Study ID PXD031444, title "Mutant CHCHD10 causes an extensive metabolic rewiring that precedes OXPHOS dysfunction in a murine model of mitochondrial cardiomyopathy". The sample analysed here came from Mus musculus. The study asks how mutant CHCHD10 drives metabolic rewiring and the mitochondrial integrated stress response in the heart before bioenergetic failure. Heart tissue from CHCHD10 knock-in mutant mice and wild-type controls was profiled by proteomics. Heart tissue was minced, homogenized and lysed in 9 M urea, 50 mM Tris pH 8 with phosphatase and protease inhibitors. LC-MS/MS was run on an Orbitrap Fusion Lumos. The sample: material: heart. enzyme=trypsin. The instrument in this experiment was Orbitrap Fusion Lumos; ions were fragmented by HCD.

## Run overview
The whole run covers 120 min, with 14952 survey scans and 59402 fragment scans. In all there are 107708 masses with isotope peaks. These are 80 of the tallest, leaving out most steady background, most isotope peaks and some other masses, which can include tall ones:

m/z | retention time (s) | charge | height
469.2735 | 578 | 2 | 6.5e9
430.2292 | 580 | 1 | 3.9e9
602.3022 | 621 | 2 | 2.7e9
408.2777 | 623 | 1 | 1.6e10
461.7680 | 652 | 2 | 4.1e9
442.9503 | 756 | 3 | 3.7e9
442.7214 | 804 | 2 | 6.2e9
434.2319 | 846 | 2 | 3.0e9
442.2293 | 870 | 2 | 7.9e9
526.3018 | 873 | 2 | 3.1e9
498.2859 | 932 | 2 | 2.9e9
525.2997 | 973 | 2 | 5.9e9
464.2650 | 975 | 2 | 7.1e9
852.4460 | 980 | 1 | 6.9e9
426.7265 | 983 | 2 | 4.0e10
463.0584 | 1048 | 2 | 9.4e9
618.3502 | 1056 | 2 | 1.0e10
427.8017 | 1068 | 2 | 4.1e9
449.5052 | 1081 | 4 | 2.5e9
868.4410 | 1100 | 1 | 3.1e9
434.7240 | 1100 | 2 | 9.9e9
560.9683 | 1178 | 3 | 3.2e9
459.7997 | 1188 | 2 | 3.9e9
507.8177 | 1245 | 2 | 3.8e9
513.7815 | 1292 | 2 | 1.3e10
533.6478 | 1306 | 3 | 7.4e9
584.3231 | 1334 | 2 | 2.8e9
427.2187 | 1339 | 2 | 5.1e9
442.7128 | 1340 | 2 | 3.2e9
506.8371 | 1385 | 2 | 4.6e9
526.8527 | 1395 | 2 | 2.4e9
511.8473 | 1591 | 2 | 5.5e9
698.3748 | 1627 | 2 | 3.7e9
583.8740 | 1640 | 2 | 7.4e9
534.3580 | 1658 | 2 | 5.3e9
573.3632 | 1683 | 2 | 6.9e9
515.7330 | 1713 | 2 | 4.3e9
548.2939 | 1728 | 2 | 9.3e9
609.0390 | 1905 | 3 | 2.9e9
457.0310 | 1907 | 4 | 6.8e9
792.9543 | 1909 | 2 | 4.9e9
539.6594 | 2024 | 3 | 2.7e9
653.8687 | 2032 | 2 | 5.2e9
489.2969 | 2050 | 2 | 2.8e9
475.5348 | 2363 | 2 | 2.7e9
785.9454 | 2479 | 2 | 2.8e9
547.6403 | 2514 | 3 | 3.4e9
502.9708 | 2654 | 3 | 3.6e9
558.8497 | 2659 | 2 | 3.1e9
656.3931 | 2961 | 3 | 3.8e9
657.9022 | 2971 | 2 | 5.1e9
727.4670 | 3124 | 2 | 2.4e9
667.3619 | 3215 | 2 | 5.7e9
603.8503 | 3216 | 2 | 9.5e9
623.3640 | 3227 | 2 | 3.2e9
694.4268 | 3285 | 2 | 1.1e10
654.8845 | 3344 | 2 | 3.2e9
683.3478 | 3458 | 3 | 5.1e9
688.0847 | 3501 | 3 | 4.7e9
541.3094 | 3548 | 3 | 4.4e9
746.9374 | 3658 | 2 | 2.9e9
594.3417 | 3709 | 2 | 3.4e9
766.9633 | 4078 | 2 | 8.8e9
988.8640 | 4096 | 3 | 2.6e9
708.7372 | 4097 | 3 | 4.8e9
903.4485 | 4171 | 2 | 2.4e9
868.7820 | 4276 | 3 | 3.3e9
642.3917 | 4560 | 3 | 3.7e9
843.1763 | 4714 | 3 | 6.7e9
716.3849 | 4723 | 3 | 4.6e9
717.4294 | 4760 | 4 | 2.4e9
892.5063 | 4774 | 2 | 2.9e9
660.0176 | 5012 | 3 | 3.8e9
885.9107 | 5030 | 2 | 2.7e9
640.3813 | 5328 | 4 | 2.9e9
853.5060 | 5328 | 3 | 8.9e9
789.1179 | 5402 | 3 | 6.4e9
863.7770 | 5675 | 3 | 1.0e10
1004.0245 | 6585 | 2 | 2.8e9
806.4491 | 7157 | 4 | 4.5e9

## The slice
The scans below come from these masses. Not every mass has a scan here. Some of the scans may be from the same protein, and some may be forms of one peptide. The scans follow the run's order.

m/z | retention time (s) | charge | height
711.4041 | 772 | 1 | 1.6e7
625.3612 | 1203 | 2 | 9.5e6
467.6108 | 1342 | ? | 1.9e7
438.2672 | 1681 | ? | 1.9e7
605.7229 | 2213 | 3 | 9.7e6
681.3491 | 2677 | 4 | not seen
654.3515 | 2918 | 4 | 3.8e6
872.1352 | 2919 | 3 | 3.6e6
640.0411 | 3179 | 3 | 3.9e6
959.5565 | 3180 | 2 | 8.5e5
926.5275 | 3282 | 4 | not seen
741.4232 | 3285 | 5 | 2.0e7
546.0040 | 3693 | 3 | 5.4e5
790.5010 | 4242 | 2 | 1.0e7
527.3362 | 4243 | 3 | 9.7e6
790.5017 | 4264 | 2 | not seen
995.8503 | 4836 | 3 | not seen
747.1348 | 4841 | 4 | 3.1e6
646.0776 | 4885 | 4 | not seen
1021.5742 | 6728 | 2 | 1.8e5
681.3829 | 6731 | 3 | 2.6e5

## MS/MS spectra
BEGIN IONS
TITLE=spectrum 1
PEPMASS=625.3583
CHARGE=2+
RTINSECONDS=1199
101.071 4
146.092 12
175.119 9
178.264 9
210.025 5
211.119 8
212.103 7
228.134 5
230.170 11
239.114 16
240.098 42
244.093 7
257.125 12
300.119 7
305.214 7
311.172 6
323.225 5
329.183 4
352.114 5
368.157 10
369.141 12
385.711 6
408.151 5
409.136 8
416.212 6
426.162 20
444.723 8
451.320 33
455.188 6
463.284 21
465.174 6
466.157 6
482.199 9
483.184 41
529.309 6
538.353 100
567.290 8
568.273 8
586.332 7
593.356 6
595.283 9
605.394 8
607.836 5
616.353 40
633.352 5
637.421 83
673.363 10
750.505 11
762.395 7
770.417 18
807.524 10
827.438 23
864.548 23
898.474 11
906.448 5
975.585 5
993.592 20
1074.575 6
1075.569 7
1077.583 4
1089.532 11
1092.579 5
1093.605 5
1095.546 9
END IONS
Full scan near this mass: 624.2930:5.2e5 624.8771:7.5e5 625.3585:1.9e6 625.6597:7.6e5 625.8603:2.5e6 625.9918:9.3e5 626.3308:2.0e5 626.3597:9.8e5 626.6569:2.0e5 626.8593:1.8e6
Leading candidate: QQEGGIVSK[TMTpro] 0.99
Source protein: Heat shock protein beta-8 (Hspb8, Q9JK92)
Matched peaks: 538.35 is y2, 637.42 is y3, 240.10 is b2-17, 483.18 is b5-17, 616.35 is parent-18^2, 451.32 is y1, 864.55 is y6, 426.16 is b4-17, 993.59 is y7, 239.11 is b2-18, 369.14 is b3-17, 257.13 is b2, 750.51 is y4, 368.16 is b3-18, 807.52 is y5, 595.28 is b6-18, 482.20 is b5-18, 305.21 is whole tag, 244.09 is int. EGG, 975.59 is y7-18, 228.13 is int. GGI, 101.07 is a1

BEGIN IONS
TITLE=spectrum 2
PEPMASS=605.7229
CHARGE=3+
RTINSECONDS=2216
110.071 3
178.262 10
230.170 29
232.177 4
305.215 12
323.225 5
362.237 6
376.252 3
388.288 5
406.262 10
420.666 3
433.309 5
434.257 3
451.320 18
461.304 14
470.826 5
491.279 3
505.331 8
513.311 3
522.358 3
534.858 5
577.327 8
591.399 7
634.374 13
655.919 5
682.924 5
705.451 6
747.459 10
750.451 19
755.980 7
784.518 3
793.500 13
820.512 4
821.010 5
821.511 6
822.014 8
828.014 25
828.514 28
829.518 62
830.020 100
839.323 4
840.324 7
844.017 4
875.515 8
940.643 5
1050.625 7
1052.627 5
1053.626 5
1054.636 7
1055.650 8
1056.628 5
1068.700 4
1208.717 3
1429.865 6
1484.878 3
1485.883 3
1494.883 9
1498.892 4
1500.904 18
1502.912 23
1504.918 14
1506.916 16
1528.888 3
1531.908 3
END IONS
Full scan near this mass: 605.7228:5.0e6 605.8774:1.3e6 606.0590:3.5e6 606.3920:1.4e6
Leading candidate: [TMTpro]-TVELQGK[TMTpro]K[TMTpro] 0.99
Source protein: Ras-related protein Rab-10 (Rab10, P61027)
Matched peaks: 451.32 is y1, 634.37 is b3, 305.22 is whole tag, 406.26 is b1, 747.46 is b4, 875.52 is b5, 505.33 is b2, 591.40 is y5^2, 705.45 is y7^2, 470.83 is y3^2, 682.92 is b7^2, 433.31 is y1-18, 940.64 is y3, 534.86 is y4^2, 655.92 is y6^2, 1068.70 is y4

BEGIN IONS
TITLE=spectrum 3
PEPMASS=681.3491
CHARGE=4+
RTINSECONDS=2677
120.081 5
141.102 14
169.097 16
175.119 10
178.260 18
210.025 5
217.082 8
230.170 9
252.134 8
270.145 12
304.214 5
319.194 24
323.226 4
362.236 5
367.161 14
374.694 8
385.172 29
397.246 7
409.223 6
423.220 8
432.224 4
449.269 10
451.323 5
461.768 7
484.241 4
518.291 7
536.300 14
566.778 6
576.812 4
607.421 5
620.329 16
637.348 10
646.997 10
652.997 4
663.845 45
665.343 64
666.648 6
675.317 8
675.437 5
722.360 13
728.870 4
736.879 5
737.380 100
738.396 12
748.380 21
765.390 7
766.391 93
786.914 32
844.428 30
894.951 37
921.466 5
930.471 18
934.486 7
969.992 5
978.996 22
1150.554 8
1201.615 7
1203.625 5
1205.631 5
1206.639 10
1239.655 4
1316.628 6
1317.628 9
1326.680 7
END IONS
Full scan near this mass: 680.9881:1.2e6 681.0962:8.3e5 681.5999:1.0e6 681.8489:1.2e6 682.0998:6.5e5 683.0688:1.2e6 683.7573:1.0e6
Leading candidate: [TMTpro]-GSSETPATDVFSSTEEGEK[TMTpro]R 0.99
Source protein: 26S proteasome non-ATPase regulatory subunit 12 (Psmd12, Q9D8W5)
Matched peaks: 737.38 is y10^2, 766.39 is b5, 665.34 is b4, 663.85 is y9^2, 894.95 is y13^2, 786.91 is y11^2, 844.43 is y12^2, 385.17 is int. PATD, 979.00 is y15^2, 748.38 is b5-18, 930.47 is y14^2, 169.10 is int. PA, 620.33 is y8^2, 536.30 is b3, 141.10 is int. PA-28, 738.40 is a5, 270.15 is int. TPA, 449.27 is b2, 175.12 is y1, 637.35 is a4, 252.13 is int. TPA-18, 1150.55 is b9, 217.08 is int. SE, 518.29 is b3-18, 397.25 is y4^2, 934.49 is b7, 461.77 is y5^2, 1326.68 is y9, 607.42 is y2, 969.99 is y15-18^2, 921.47 is y14-18^2, 120.08 is Imm-F, 362.24 is b1, 304.21 is y2^2, 576.81 is y7^2, 728.87 is y10-17^2, 484.24 is int. PATDV, 1239.66 is y8, 653.00 is y15^3

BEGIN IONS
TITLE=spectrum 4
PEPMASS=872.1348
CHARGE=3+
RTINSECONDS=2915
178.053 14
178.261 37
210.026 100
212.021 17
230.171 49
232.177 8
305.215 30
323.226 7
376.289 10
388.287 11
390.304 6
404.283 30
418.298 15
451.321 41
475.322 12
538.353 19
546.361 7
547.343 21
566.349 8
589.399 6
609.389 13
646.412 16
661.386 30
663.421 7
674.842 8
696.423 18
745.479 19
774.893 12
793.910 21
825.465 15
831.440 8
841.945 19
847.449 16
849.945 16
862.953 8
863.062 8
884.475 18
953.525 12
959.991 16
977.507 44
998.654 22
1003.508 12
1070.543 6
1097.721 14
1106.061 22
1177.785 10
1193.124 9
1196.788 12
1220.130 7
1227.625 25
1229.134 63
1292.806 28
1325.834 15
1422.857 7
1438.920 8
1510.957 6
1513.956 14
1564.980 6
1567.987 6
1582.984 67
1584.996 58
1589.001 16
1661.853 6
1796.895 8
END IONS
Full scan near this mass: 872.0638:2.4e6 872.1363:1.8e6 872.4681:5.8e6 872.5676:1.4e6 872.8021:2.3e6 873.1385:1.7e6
Leading candidate: [TMTpro]-VAADGESREESLIQESASK[TMTpro] 0.99
Source protein: Protein bicaudal D homolog 2 (Bicd2, Q921C5)
Matched peaks: 977.51 is y15^2, 451.32 is y1, 404.28 is b1, 661.39 is b4, 305.22 is whole tag, 1106.06 is y18^2, 538.35 is y2, 884.48 is y13^2, 696.42 is y4, 847.45 is b6, 959.99 is b15^2, 825.47 is y5, 609.39 is y3, 475.32 is b2, 774.89 is b12^2, 953.53 is y6, 1003.51 is b16^2, 376.29 is a1, 674.84 is b10^2, 831.44 is b13^2, 546.36 is b3, 1070.54 is y17^2

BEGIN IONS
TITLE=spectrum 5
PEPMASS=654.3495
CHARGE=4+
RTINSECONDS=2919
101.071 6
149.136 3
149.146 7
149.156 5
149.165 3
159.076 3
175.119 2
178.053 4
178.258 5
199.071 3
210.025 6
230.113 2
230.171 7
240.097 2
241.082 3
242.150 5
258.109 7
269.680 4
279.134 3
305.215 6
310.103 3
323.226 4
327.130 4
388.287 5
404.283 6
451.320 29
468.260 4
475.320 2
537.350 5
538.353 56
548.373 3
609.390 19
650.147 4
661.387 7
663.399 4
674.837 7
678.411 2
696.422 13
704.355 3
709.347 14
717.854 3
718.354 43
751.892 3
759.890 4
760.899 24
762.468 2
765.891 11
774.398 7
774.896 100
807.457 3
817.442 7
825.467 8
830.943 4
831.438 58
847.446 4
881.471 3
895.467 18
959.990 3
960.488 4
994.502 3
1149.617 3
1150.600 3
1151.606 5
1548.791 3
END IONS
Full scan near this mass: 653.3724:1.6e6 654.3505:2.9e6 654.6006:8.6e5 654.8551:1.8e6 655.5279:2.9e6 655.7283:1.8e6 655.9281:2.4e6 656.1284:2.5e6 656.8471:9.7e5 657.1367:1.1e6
The same neutral mass as scan 4, in a different charge state and at about the same time. Shared peaks include scan 4's b12^2, b13^2, b15^2, y1, y2, y3, y4 and y5.
Leading candidate: [TMTpro]-VAADGESREESLIQESASK[TMTpro] 0.99
Source protein: Protein bicaudal D homolog 2 (Bicd2, Q921C5)
Matched peaks: 774.90 is b12^2, 831.44 is b13^2, 538.35 is y2, 718.35 is b11^2, 451.32 is y1, 609.39 is y3, 895.47 is b14^2, 709.35 is b11-18^2, 696.42 is y4, 765.89 is b12-18^2, 825.47 is y5, 258.11 is int. QE, 674.84 is b10^2, 661.39 is b4, 404.28 is b1, 101.07 is Imm-Q, 305.22 is whole tag, 242.15 is int. IQ, 468.26 is y6-18^2, 847.45 is b6, 269.68 is y2^2, 960.49 is b15^2 13C, 994.50 is b16-18^2, 807.46 is y5-18, 159.08 is int. SA, 1548.79 is b12, 959.99 is b15^2, 240.10 is int. QE-18, 475.32 is b2, 230.11 is int. QE-28, 678.41 is y4-18

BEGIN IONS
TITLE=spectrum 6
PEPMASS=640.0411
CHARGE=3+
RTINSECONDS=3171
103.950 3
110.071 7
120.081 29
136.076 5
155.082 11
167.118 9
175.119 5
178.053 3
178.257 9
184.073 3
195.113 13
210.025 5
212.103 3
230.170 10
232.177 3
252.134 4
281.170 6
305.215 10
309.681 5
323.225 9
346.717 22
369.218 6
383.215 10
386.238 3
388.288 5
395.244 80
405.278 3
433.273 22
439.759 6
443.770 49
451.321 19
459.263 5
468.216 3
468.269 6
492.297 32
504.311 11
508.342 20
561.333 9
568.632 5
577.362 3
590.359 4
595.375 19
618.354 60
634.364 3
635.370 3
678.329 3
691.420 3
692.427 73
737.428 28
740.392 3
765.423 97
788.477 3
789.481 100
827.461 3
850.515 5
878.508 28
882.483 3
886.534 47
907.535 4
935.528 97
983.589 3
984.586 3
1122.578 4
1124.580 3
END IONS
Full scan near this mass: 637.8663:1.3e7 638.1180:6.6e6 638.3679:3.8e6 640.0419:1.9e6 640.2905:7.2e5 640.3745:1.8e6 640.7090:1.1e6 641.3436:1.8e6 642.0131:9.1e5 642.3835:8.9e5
Leading candidate: [TMTpro]-QAGGFLGPPPPSGK[TMTpro] 0.99
Source protein: Calcium load-activated calcium channel (Tmco1, Q921L3)
Matched peaks: 789.48 is y5, 935.53 is b7, 765.42 is b5, 395.24 is y5^2, 692.43 is y4, 618.35 is b4, 443.77 is y6^2, 886.53 is y6, 492.30 is y7^2, 120.08 is Imm-F, 737.43 is a5, 878.51 is b6, 346.72 is y4^2, 433.27 is b1, 508.34 is y2, 595.38 is y3, 451.32 is y1, 195.11 is int. PP, 155.08 is int. GP, 504.31 is b2, 305.22 is whole tag, 167.12 is int. PP-28, 561.33 is b3, 850.52 is a6, 252.13 is int. GPP, 907.54 is a7, 590.36 is a4, 405.28 is a1, 386.24 is y5-18^2, 984.59 is y7 13C, 577.36 is y3-18, 634.36 is parent-17^3, 983.59 is y7

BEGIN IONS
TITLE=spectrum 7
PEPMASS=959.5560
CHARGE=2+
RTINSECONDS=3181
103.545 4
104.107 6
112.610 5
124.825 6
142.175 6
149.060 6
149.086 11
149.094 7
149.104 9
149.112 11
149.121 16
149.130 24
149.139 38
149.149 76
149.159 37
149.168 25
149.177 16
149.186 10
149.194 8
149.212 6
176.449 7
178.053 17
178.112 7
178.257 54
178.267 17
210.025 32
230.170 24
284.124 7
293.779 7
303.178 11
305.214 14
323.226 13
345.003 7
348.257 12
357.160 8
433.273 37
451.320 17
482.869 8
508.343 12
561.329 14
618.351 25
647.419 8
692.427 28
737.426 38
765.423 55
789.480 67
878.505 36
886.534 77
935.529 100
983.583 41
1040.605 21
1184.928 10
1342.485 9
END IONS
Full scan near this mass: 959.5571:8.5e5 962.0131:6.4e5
Same neutral mass as scan 6, in a different charge state and at about the same time. The peaks in common include scan 6's b6, b7, y1, y2, y4, y5, y6 and y7.
Leading candidate: [TMTpro]-QAGGFLGPPPPSGK[TMTpro] 0.99
Source protein: Calcium load-activated calcium channel (Tmco1, Q921L3)
Matched peaks: 935.53 is b7, 886.53 is y6, 789.48 is y5, 765.42 is b5, 983.58 is y7, 737.43 is a5, 433.27 is b1, 878.51 is b6, 692.43 is y4, 618.35 is b4, 1040.61 is y8, 451.32 is y1, 561.33 is b3, 305.21 is whole tag, 508.34 is y2

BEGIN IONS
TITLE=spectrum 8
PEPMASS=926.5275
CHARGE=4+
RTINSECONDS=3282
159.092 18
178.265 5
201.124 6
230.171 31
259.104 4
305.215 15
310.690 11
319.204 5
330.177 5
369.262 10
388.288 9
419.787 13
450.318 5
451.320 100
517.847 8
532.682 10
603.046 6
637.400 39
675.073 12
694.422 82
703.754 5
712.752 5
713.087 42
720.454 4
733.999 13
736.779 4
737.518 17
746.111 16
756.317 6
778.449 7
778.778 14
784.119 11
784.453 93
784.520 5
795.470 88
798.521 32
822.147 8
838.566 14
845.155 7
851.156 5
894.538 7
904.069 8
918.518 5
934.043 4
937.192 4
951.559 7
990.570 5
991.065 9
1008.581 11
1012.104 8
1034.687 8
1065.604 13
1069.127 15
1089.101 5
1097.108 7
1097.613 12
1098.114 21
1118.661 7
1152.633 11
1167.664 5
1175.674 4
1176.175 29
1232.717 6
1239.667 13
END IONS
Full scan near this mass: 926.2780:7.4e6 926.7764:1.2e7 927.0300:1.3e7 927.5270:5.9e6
Leading candidate: [TMTpro]-K[TMTpro]TPVK[TMTpro]EPNSENVDISSGGGVTGWK[TMTpro] 0.99
Source protein: Ras-related protein Rab-10 (Rab10, P61027)
Matched peaks: 451.32 is y1, 784.45 is b13^3, 795.47 is y4, 694.42 is y3, 713.09 is b11^3, 637.40 is y2, 798.52 is b6^2, 1176.18 is b13^2, 159.09 is Imm-W, 737.52 is b1, 746.11 is b12^3, 305.22 is whole tag, 1069.13 is b11^2, 838.57 is b2, 734.00 is b5^2, 1239.67 is y10, 419.79 is b2^2, 1065.60 is y8, 675.07 is b10^3, 1008.58 is y7, 310.69 is y2-17^2, 1152.63 is y9, 532.68 is b6^3, 369.26 is b1^2, 822.15 is b14^3, 1034.69 is b4, 517.85 is b4^2, 904.07 is b8^2, 1012.10 is b10^2, 951.56 is y6, 894.54 is y5, 778.45 is y4-17, 1118.66 is b12^2, 1232.72 is b14^2, 603.05 is b8^3, 201.12 is int. IS, 851.16 is b15^3, 1167.66 is b13-17^2, 319.20 is y2^2, 990.57 is y7-18, 259.10 is int. SGGG, 937.19 is b19^3

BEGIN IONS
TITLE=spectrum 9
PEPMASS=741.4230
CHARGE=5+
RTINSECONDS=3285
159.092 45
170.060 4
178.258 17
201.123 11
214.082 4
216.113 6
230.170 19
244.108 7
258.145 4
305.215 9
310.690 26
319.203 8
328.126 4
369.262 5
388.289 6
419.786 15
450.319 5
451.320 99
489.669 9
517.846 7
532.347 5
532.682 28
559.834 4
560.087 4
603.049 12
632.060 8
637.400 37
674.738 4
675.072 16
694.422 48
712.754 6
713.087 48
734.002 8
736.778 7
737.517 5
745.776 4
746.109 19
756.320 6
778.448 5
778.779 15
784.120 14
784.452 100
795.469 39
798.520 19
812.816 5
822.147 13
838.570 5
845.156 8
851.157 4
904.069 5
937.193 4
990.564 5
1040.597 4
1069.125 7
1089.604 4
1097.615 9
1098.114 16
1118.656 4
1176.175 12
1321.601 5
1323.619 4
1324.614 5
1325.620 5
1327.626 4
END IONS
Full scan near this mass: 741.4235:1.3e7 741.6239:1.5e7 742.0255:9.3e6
The same neutral mass as scan 8, in a different charge state and at about the same time. The peaks in common include scan 8's b14^3, b15^3, b19^3, y1, y2, y2^2, y3 and y4.
Leading candidate: [TMTpro]-K[TMTpro]TPVK[TMTpro]EPNSENVDISSGGGVTGWK[TMTpro] 0.99
Source protein: Ras-related protein Rab-10 (Rab10, P61027)
Matched peaks: 784.45 is b13^3, 451.32 is y1, 694.42 is y3, 713.09 is b11^3, 159.09 is Imm-W, 795.47 is y4, 637.40 is y2, 532.68 is b6^3, 310.69 is y2-17^2, 798.52 is b6^2, 746.11 is b12^3, 675.07 is b10^3, 419.79 is b2^2, 822.15 is b14^3, 1176.18 is b13^2, 603.05 is b8^3, 201.12 is int. IS, 305.22 is whole tag, 489.67 is b5^3, 632.06 is b9^3, 734.00 is b5^2, 319.20 is y2^2, 1069.13 is b11^2, 517.85 is b4^2, 244.11 is int. GW, 216.11 is int. GW-28, 369.26 is b1^2, 838.57 is b2, 778.45 is y4-17, 737.52 is b1, 990.56 is y7-18, 904.07 is b8^2, 258.15 is int. GVT, 1118.66 is b12^2, 851.16 is b15^3, 937.19 is b19^3

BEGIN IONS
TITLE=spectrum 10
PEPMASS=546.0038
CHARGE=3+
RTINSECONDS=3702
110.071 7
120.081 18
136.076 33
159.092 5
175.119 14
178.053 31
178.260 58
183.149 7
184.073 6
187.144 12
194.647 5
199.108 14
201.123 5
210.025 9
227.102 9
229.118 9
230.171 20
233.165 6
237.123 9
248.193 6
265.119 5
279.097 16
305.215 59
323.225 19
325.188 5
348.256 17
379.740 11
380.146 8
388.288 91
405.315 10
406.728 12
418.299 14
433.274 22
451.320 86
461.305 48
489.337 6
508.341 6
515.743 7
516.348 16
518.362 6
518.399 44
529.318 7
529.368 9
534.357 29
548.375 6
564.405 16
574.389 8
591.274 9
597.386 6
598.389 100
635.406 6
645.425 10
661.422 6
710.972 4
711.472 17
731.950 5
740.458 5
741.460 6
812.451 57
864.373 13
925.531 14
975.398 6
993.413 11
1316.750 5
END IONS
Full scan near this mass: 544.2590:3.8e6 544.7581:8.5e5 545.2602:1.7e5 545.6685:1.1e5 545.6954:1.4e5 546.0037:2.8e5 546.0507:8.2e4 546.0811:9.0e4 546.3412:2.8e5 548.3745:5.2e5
Leading candidate: K[TMTpro]TYDLLFK[TMTpro] 0.80 / none of these 0.20
Source protein: Ras-related protein Rab-10 (Rab10, P61027), if the peptide is right
Matched peaks: 598.39 is y2, 451.32 is y1, 305.22 is whole tag, 812.45 is b4, 136.08 is Imm-Y, 534.36 is b2, 120.08 is Imm-F, 711.47 is y3, 516.35 is b2-18, 925.53 is b5, 406.73 is b4^2, 405.32 is a1, 380.15 is int. TYD

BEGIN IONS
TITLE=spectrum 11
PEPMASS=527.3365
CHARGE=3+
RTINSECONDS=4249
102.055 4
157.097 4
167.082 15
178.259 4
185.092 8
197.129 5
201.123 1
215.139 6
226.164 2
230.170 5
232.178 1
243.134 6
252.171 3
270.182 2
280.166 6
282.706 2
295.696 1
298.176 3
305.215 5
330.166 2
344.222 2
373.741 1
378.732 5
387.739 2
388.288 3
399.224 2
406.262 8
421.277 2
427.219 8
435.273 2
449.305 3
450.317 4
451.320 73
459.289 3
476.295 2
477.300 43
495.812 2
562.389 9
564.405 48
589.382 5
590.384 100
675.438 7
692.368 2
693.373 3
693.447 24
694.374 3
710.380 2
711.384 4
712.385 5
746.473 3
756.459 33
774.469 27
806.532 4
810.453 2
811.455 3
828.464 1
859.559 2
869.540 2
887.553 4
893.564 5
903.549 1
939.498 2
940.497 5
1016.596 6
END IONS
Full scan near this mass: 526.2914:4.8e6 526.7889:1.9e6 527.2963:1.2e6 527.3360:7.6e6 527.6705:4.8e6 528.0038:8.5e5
Leading candidate: [TMTpro]-TALPSLELK[TMTpro] 0.99
Source protein: ATP synthase subunit s, mitochondrial (Dmac2l, Q9CRA7)
Matched peaks: 590.38 is b3, 451.32 is y1, 564.41 is y2, 477.30 is b2, 756.46 is b5-18, 774.47 is b5, 693.45 is y3, 167.08 is int. PS-18, 562.39 is a3, 427.22 is int. PSLE, 406.26 is b1, 185.09 is int. PS, 675.44 is y3-18, 243.13 is int. LE, 280.17 is int. LPS-18, 215.14 is int. LE-28, 1016.60 is b7, 893.56 is y5, 305.22 is whole tag, 887.55 is b6, 157.10 is int. PS-28, 102.06 is Imm-E, 806.53 is y4, 298.18 is int. LPS, 459.29 is b2-18, 746.47 is a5, 449.31 is a2, 282.71 is y2^2, 869.54 is b6-18, 226.16 is y1^2, 495.81 is y6^2, 859.56 is a6, 330.17 is int. SLE, 201.12 is int. SL

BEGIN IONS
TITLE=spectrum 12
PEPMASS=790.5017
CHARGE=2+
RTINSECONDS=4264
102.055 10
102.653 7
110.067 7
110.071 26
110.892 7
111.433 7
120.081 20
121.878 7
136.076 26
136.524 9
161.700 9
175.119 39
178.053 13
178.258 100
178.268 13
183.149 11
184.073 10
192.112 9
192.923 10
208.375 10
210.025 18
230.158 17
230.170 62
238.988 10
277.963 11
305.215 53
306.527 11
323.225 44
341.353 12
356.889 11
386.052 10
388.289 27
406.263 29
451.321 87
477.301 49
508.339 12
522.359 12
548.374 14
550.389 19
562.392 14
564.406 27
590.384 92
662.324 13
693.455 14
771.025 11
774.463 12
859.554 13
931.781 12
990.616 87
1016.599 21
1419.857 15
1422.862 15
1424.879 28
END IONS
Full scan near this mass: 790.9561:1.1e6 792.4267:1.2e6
Same neutral mass as scan 11, at another charge and at about the same time. Shared peaks include scan 11's b1, b2, b3, b5, b7, y1, y2 and y3.
Leading candidate: [TMTpro]-TALPSLELK[TMTpro] 0.99
Source protein: ATP synthase subunit s, mitochondrial (Dmac2l, Q9CRA7)
Matched peaks: 590.38 is b3, 451.32 is y1, 990.62 is y6, 305.22 is whole tag, 477.30 is b2, 406.26 is b1, 564.41 is y2, 1016.60 is b7, 693.46 is y3, 562.39 is a3, 774.46 is b5, 102.06 is Imm-E

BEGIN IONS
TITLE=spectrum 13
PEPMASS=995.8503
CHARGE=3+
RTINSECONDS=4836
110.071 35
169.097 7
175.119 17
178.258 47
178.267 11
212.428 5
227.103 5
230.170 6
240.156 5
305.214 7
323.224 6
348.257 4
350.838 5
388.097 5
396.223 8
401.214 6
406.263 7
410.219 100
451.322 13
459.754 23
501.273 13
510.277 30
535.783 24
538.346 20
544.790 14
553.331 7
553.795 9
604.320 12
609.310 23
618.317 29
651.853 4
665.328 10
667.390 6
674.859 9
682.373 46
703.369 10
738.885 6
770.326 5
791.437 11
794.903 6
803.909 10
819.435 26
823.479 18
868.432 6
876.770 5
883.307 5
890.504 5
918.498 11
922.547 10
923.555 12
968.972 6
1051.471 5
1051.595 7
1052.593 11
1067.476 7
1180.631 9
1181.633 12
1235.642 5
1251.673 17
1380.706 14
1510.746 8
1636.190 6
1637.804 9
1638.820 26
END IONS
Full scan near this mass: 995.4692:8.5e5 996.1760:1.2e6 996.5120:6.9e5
Leading candidate: [TMTpro]-TFEHVTSEIGAEEAEEVGVEHLLR 0.90
Source protein: 26S proteasome non-ATPase regulatory subunit 7 (Psmd7, P26516)
Matched peaks: 410.22 is b4^2, 682.37 is b3, 110.07 is Imm-H, 510.28 is b6^2, 618.32 is b8^2, 819.44 is b4, 609.31 is b8-18^2, 459.75 is b5^2, 538.35 is y4, 823.48 is y7, 1251.67 is y11, 175.12 is y1, 544.79 is b7-18^2, 1380.71 is y12, 501.27 is b6-18^2, 1181.63 is y10 13C, 918.50 is b5, 791.44 is a4, 703.37 is b10^2, 922.55 is y8, 553.80 is b7^2, 1180.63 is y10, 674.86 is b9^2, 1637.80 is y15, 305.21 is whole tag, 406.26 is b1, 1051.60 is y9, 553.33 is b2, 667.39 is y5, 738.89 is b11^2, 401.21 is b4-18^2, 890.50 is a5

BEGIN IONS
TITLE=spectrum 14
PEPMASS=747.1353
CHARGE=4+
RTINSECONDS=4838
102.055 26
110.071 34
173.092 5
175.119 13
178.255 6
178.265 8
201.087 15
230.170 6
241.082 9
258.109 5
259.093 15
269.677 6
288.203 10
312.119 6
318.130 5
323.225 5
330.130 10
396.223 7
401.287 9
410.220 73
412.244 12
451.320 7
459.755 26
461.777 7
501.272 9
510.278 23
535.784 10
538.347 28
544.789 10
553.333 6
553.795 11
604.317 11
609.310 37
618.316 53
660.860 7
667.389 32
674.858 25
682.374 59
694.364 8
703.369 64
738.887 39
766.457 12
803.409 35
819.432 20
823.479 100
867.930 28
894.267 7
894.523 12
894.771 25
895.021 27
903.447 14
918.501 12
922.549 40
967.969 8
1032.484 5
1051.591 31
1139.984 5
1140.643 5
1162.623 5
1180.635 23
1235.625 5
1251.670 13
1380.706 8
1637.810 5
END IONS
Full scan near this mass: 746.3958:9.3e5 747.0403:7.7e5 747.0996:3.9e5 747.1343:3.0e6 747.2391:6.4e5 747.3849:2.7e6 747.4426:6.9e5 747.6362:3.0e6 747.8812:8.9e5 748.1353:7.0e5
Same neutral mass as scan 13, in a different charge state and at about the same time. The peaks in common include that scan's y5, y7, y8, y9, y10, y11, y12 and y15.
Leading candidate: [TMTpro]-TFEHVTSEIGAEEAEEVGVEHLLR 0.99
Source protein: 26S proteasome non-ATPase regulatory subunit 7 (Psmd7, P26516)
Matched peaks: 823.48 is y7, 410.22 is b4^2, 703.37 is b10^2, 682.37 is b3, 618.32 is b8^2, 922.55 is y8, 738.89 is b11^2, 609.31 is b8-18^2, 803.41 is b12^2, 110.07 is Imm-H, 667.39 is y5, 1051.59 is y9, 538.35 is y4, 867.93 is b13^2, 102.06 is Imm-E, 459.76 is b5^2, 674.86 is b9^2, 510.28 is b6^2, 1180.64 is y10, 819.43 is b4, 259.09 is int. EE, 201.09 is int. AE, 903.45 is b14^2, 1251.67 is y11, 175.12 is y1, 918.50 is b5, 412.24 is y7^2, 766.46 is y6, 553.80 is b7^2, 330.13 is int. AEE, 288.20 is y2, 544.79 is b7-18^2, 501.27 is b6-18^2, 241.08 is int. EE-18, 401.29 is y3, 1380.71 is y12, 694.36 is b10-18^2, 967.97 is b15^2, 461.78 is y8^2, 312.12 is int. AEE-18, 553.33 is b2, 269.68 is y4^2, 318.13 is int. TSE, 258.11 is int. GAE, 1637.81 is y15, 1162.62 is y10-18, 1235.63 is b8, 1032.48 is b16^2, 173.09 is int. AE-28

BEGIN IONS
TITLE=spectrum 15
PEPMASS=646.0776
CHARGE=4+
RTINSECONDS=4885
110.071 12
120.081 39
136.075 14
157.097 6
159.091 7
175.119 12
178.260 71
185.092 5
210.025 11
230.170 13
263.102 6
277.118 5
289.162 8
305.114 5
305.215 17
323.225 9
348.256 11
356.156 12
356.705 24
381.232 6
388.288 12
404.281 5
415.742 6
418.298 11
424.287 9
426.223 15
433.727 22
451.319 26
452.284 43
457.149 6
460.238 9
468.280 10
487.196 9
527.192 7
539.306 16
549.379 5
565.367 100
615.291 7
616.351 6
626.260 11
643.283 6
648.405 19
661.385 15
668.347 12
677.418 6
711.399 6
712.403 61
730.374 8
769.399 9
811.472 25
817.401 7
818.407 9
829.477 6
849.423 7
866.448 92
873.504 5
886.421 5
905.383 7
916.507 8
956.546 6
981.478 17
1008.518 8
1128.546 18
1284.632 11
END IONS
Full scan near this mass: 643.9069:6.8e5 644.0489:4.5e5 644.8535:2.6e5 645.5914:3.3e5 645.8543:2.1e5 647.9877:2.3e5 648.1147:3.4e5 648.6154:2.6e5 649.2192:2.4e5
Leading candidate: [TMTpro]-FIM[Oxidation]VPSGNMGVFDPTEIHNR 0.99
Source protein: Protein cornichon homolog 4 (Cnih4, Q9CX13)
Matched peaks: 565.37 is b2, 866.45 is y7, 712.40 is b3, 452.28 is b1, 120.08 is Imm-F, 811.47 is b4, 433.73 is y7^2, 648.41 is b3-64, 1128.55 is y9, 305.22 is whole tag, 981.48 is y8, 539.31 is y4, 426.22 is y3, 356.16 is int. PSGN, 668.35 is y5, 175.12 is y1, 110.07 is Imm-H, 1284.63 is y11, 769.40 is y6, 424.29 is a1, 487.20 is int. PSGNM, 289.16 is y2, 849.42 is y7-17, 263.10 is int. FD, 157.10 is int. GV, 185.09 is int. PS

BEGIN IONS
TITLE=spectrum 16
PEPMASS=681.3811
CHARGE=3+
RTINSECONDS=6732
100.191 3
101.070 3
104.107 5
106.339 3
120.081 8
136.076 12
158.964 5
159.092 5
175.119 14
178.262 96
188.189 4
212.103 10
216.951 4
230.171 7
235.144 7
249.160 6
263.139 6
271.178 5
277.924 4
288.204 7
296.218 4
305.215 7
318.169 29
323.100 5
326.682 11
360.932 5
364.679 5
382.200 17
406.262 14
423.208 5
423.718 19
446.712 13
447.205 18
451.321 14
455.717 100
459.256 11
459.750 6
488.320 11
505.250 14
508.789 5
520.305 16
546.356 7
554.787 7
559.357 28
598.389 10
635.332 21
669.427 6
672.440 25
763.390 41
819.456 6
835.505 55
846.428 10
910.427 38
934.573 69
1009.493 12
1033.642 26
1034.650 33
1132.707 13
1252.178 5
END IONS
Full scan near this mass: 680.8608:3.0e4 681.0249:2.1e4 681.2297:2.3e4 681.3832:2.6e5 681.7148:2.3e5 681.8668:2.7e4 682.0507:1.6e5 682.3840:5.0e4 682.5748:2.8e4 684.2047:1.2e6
Leading candidate: [TMTpro]-TNDQM[Oxidation]VVVYLASLIR 0.99
Source protein: 26S proteasome non-ATPase regulatory subunit 7 (Psmd7, P26516)
Matched peaks: 934.57 is y8, 835.51 is y7, 763.39 is b4, 910.43 is b5, 1034.65 is y9 13C, 559.36 is y5, 1033.64 is y9, 672.44 is y6, 635.33 is b3, 520.31 is b2, 175.12 is y1, 406.26 is b1, 1132.71 is y10, 136.08 is Imm-Y, 1009.49 is b6, 488.32 is y4, 846.43 is b5-64, 235.14 is int. VY-28, 288.20 is y2, 305.22 is whole tag, 263.14 is int. VY, 271.18 is y2-17, 101.07 is Imm-Q

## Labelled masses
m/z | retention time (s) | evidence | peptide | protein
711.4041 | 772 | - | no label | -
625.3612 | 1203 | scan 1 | QQEGGIVSK[TMTpro] | Hspb8
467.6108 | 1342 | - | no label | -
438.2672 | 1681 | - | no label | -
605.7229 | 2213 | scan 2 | [TMTpro]-TVELQGK[TMTpro]K[TMTpro] | Rab10
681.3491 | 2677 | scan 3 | [TMTpro]-GSSETPATDVFSSTEEGEK[TMTpro]R | Psmd12
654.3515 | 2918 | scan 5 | [TMTpro]-VAADGESREESLIQESASK[TMTpro] | Bicd2
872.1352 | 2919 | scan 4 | [TMTpro]-VAADGESREESLIQESASK[TMTpro] | Bicd2
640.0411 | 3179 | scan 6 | [TMTpro]-QAGGFLGPPPPSGK[TMTpro] | Tmco1
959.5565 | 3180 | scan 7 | [TMTpro]-QAGGFLGPPPPSGK[TMTpro] | Tmco1
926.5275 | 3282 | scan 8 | [TMTpro]-K[TMTpro]TPVK[TMTpro]EPNSENVDISSGGGVTGWK[TMTpro] | Rab10
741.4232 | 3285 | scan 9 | [TMTpro]-K[TMTpro]TPVK[TMTpro]EPNSENVDISSGGGVTGWK[TMTpro] | Rab10
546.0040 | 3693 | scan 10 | K[TMTpro]TYDLLFK[TMTpro] (uncertain) | Rab10, if the peptide is right
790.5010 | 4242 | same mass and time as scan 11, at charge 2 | [TMTpro]-TALPSLELK[TMTpro] | Dmac2l
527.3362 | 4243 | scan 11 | [TMTpro]-TALPSLELK[TMTpro] | Dmac2l
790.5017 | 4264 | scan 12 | [TMTpro]-TALPSLELK[TMTpro] | Dmac2l
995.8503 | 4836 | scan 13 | [TMTpro]-TFEHVTSEIGAEEAEEVGVEHLLR | Psmd7
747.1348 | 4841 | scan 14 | [TMTpro]-TFEHVTSEIGAEEAEEVGVEHLLR | Psmd7
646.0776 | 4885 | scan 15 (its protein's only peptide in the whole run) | [TMTpro]-FIM[Oxidation]VPSGNMGVFDPTEIHNR | Cnih4 (rests on one peptide)
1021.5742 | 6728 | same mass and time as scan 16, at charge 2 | [TMTpro]-TNDQM[Oxidation]VVVYLASLIR | Psmd7
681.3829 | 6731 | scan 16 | [TMTpro]-TNDQM[Oxidation]VVVYLASLIR | Psmd7

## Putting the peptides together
- Scans 2, 8 and 9: 2 peptides of Ras-related protein Rab-10 (Rab10, P61027). These scans cover residues 50-57 and 173-196 of its 200 residues. Scan 10 may belong here too.
- Scans 13, 14 and 16: 2 peptides of 26S proteasome non-ATPase regulatory subunit 7 (Psmd7, P26516). These scans cover residues 154-177 and 253-267 of its 321 residues.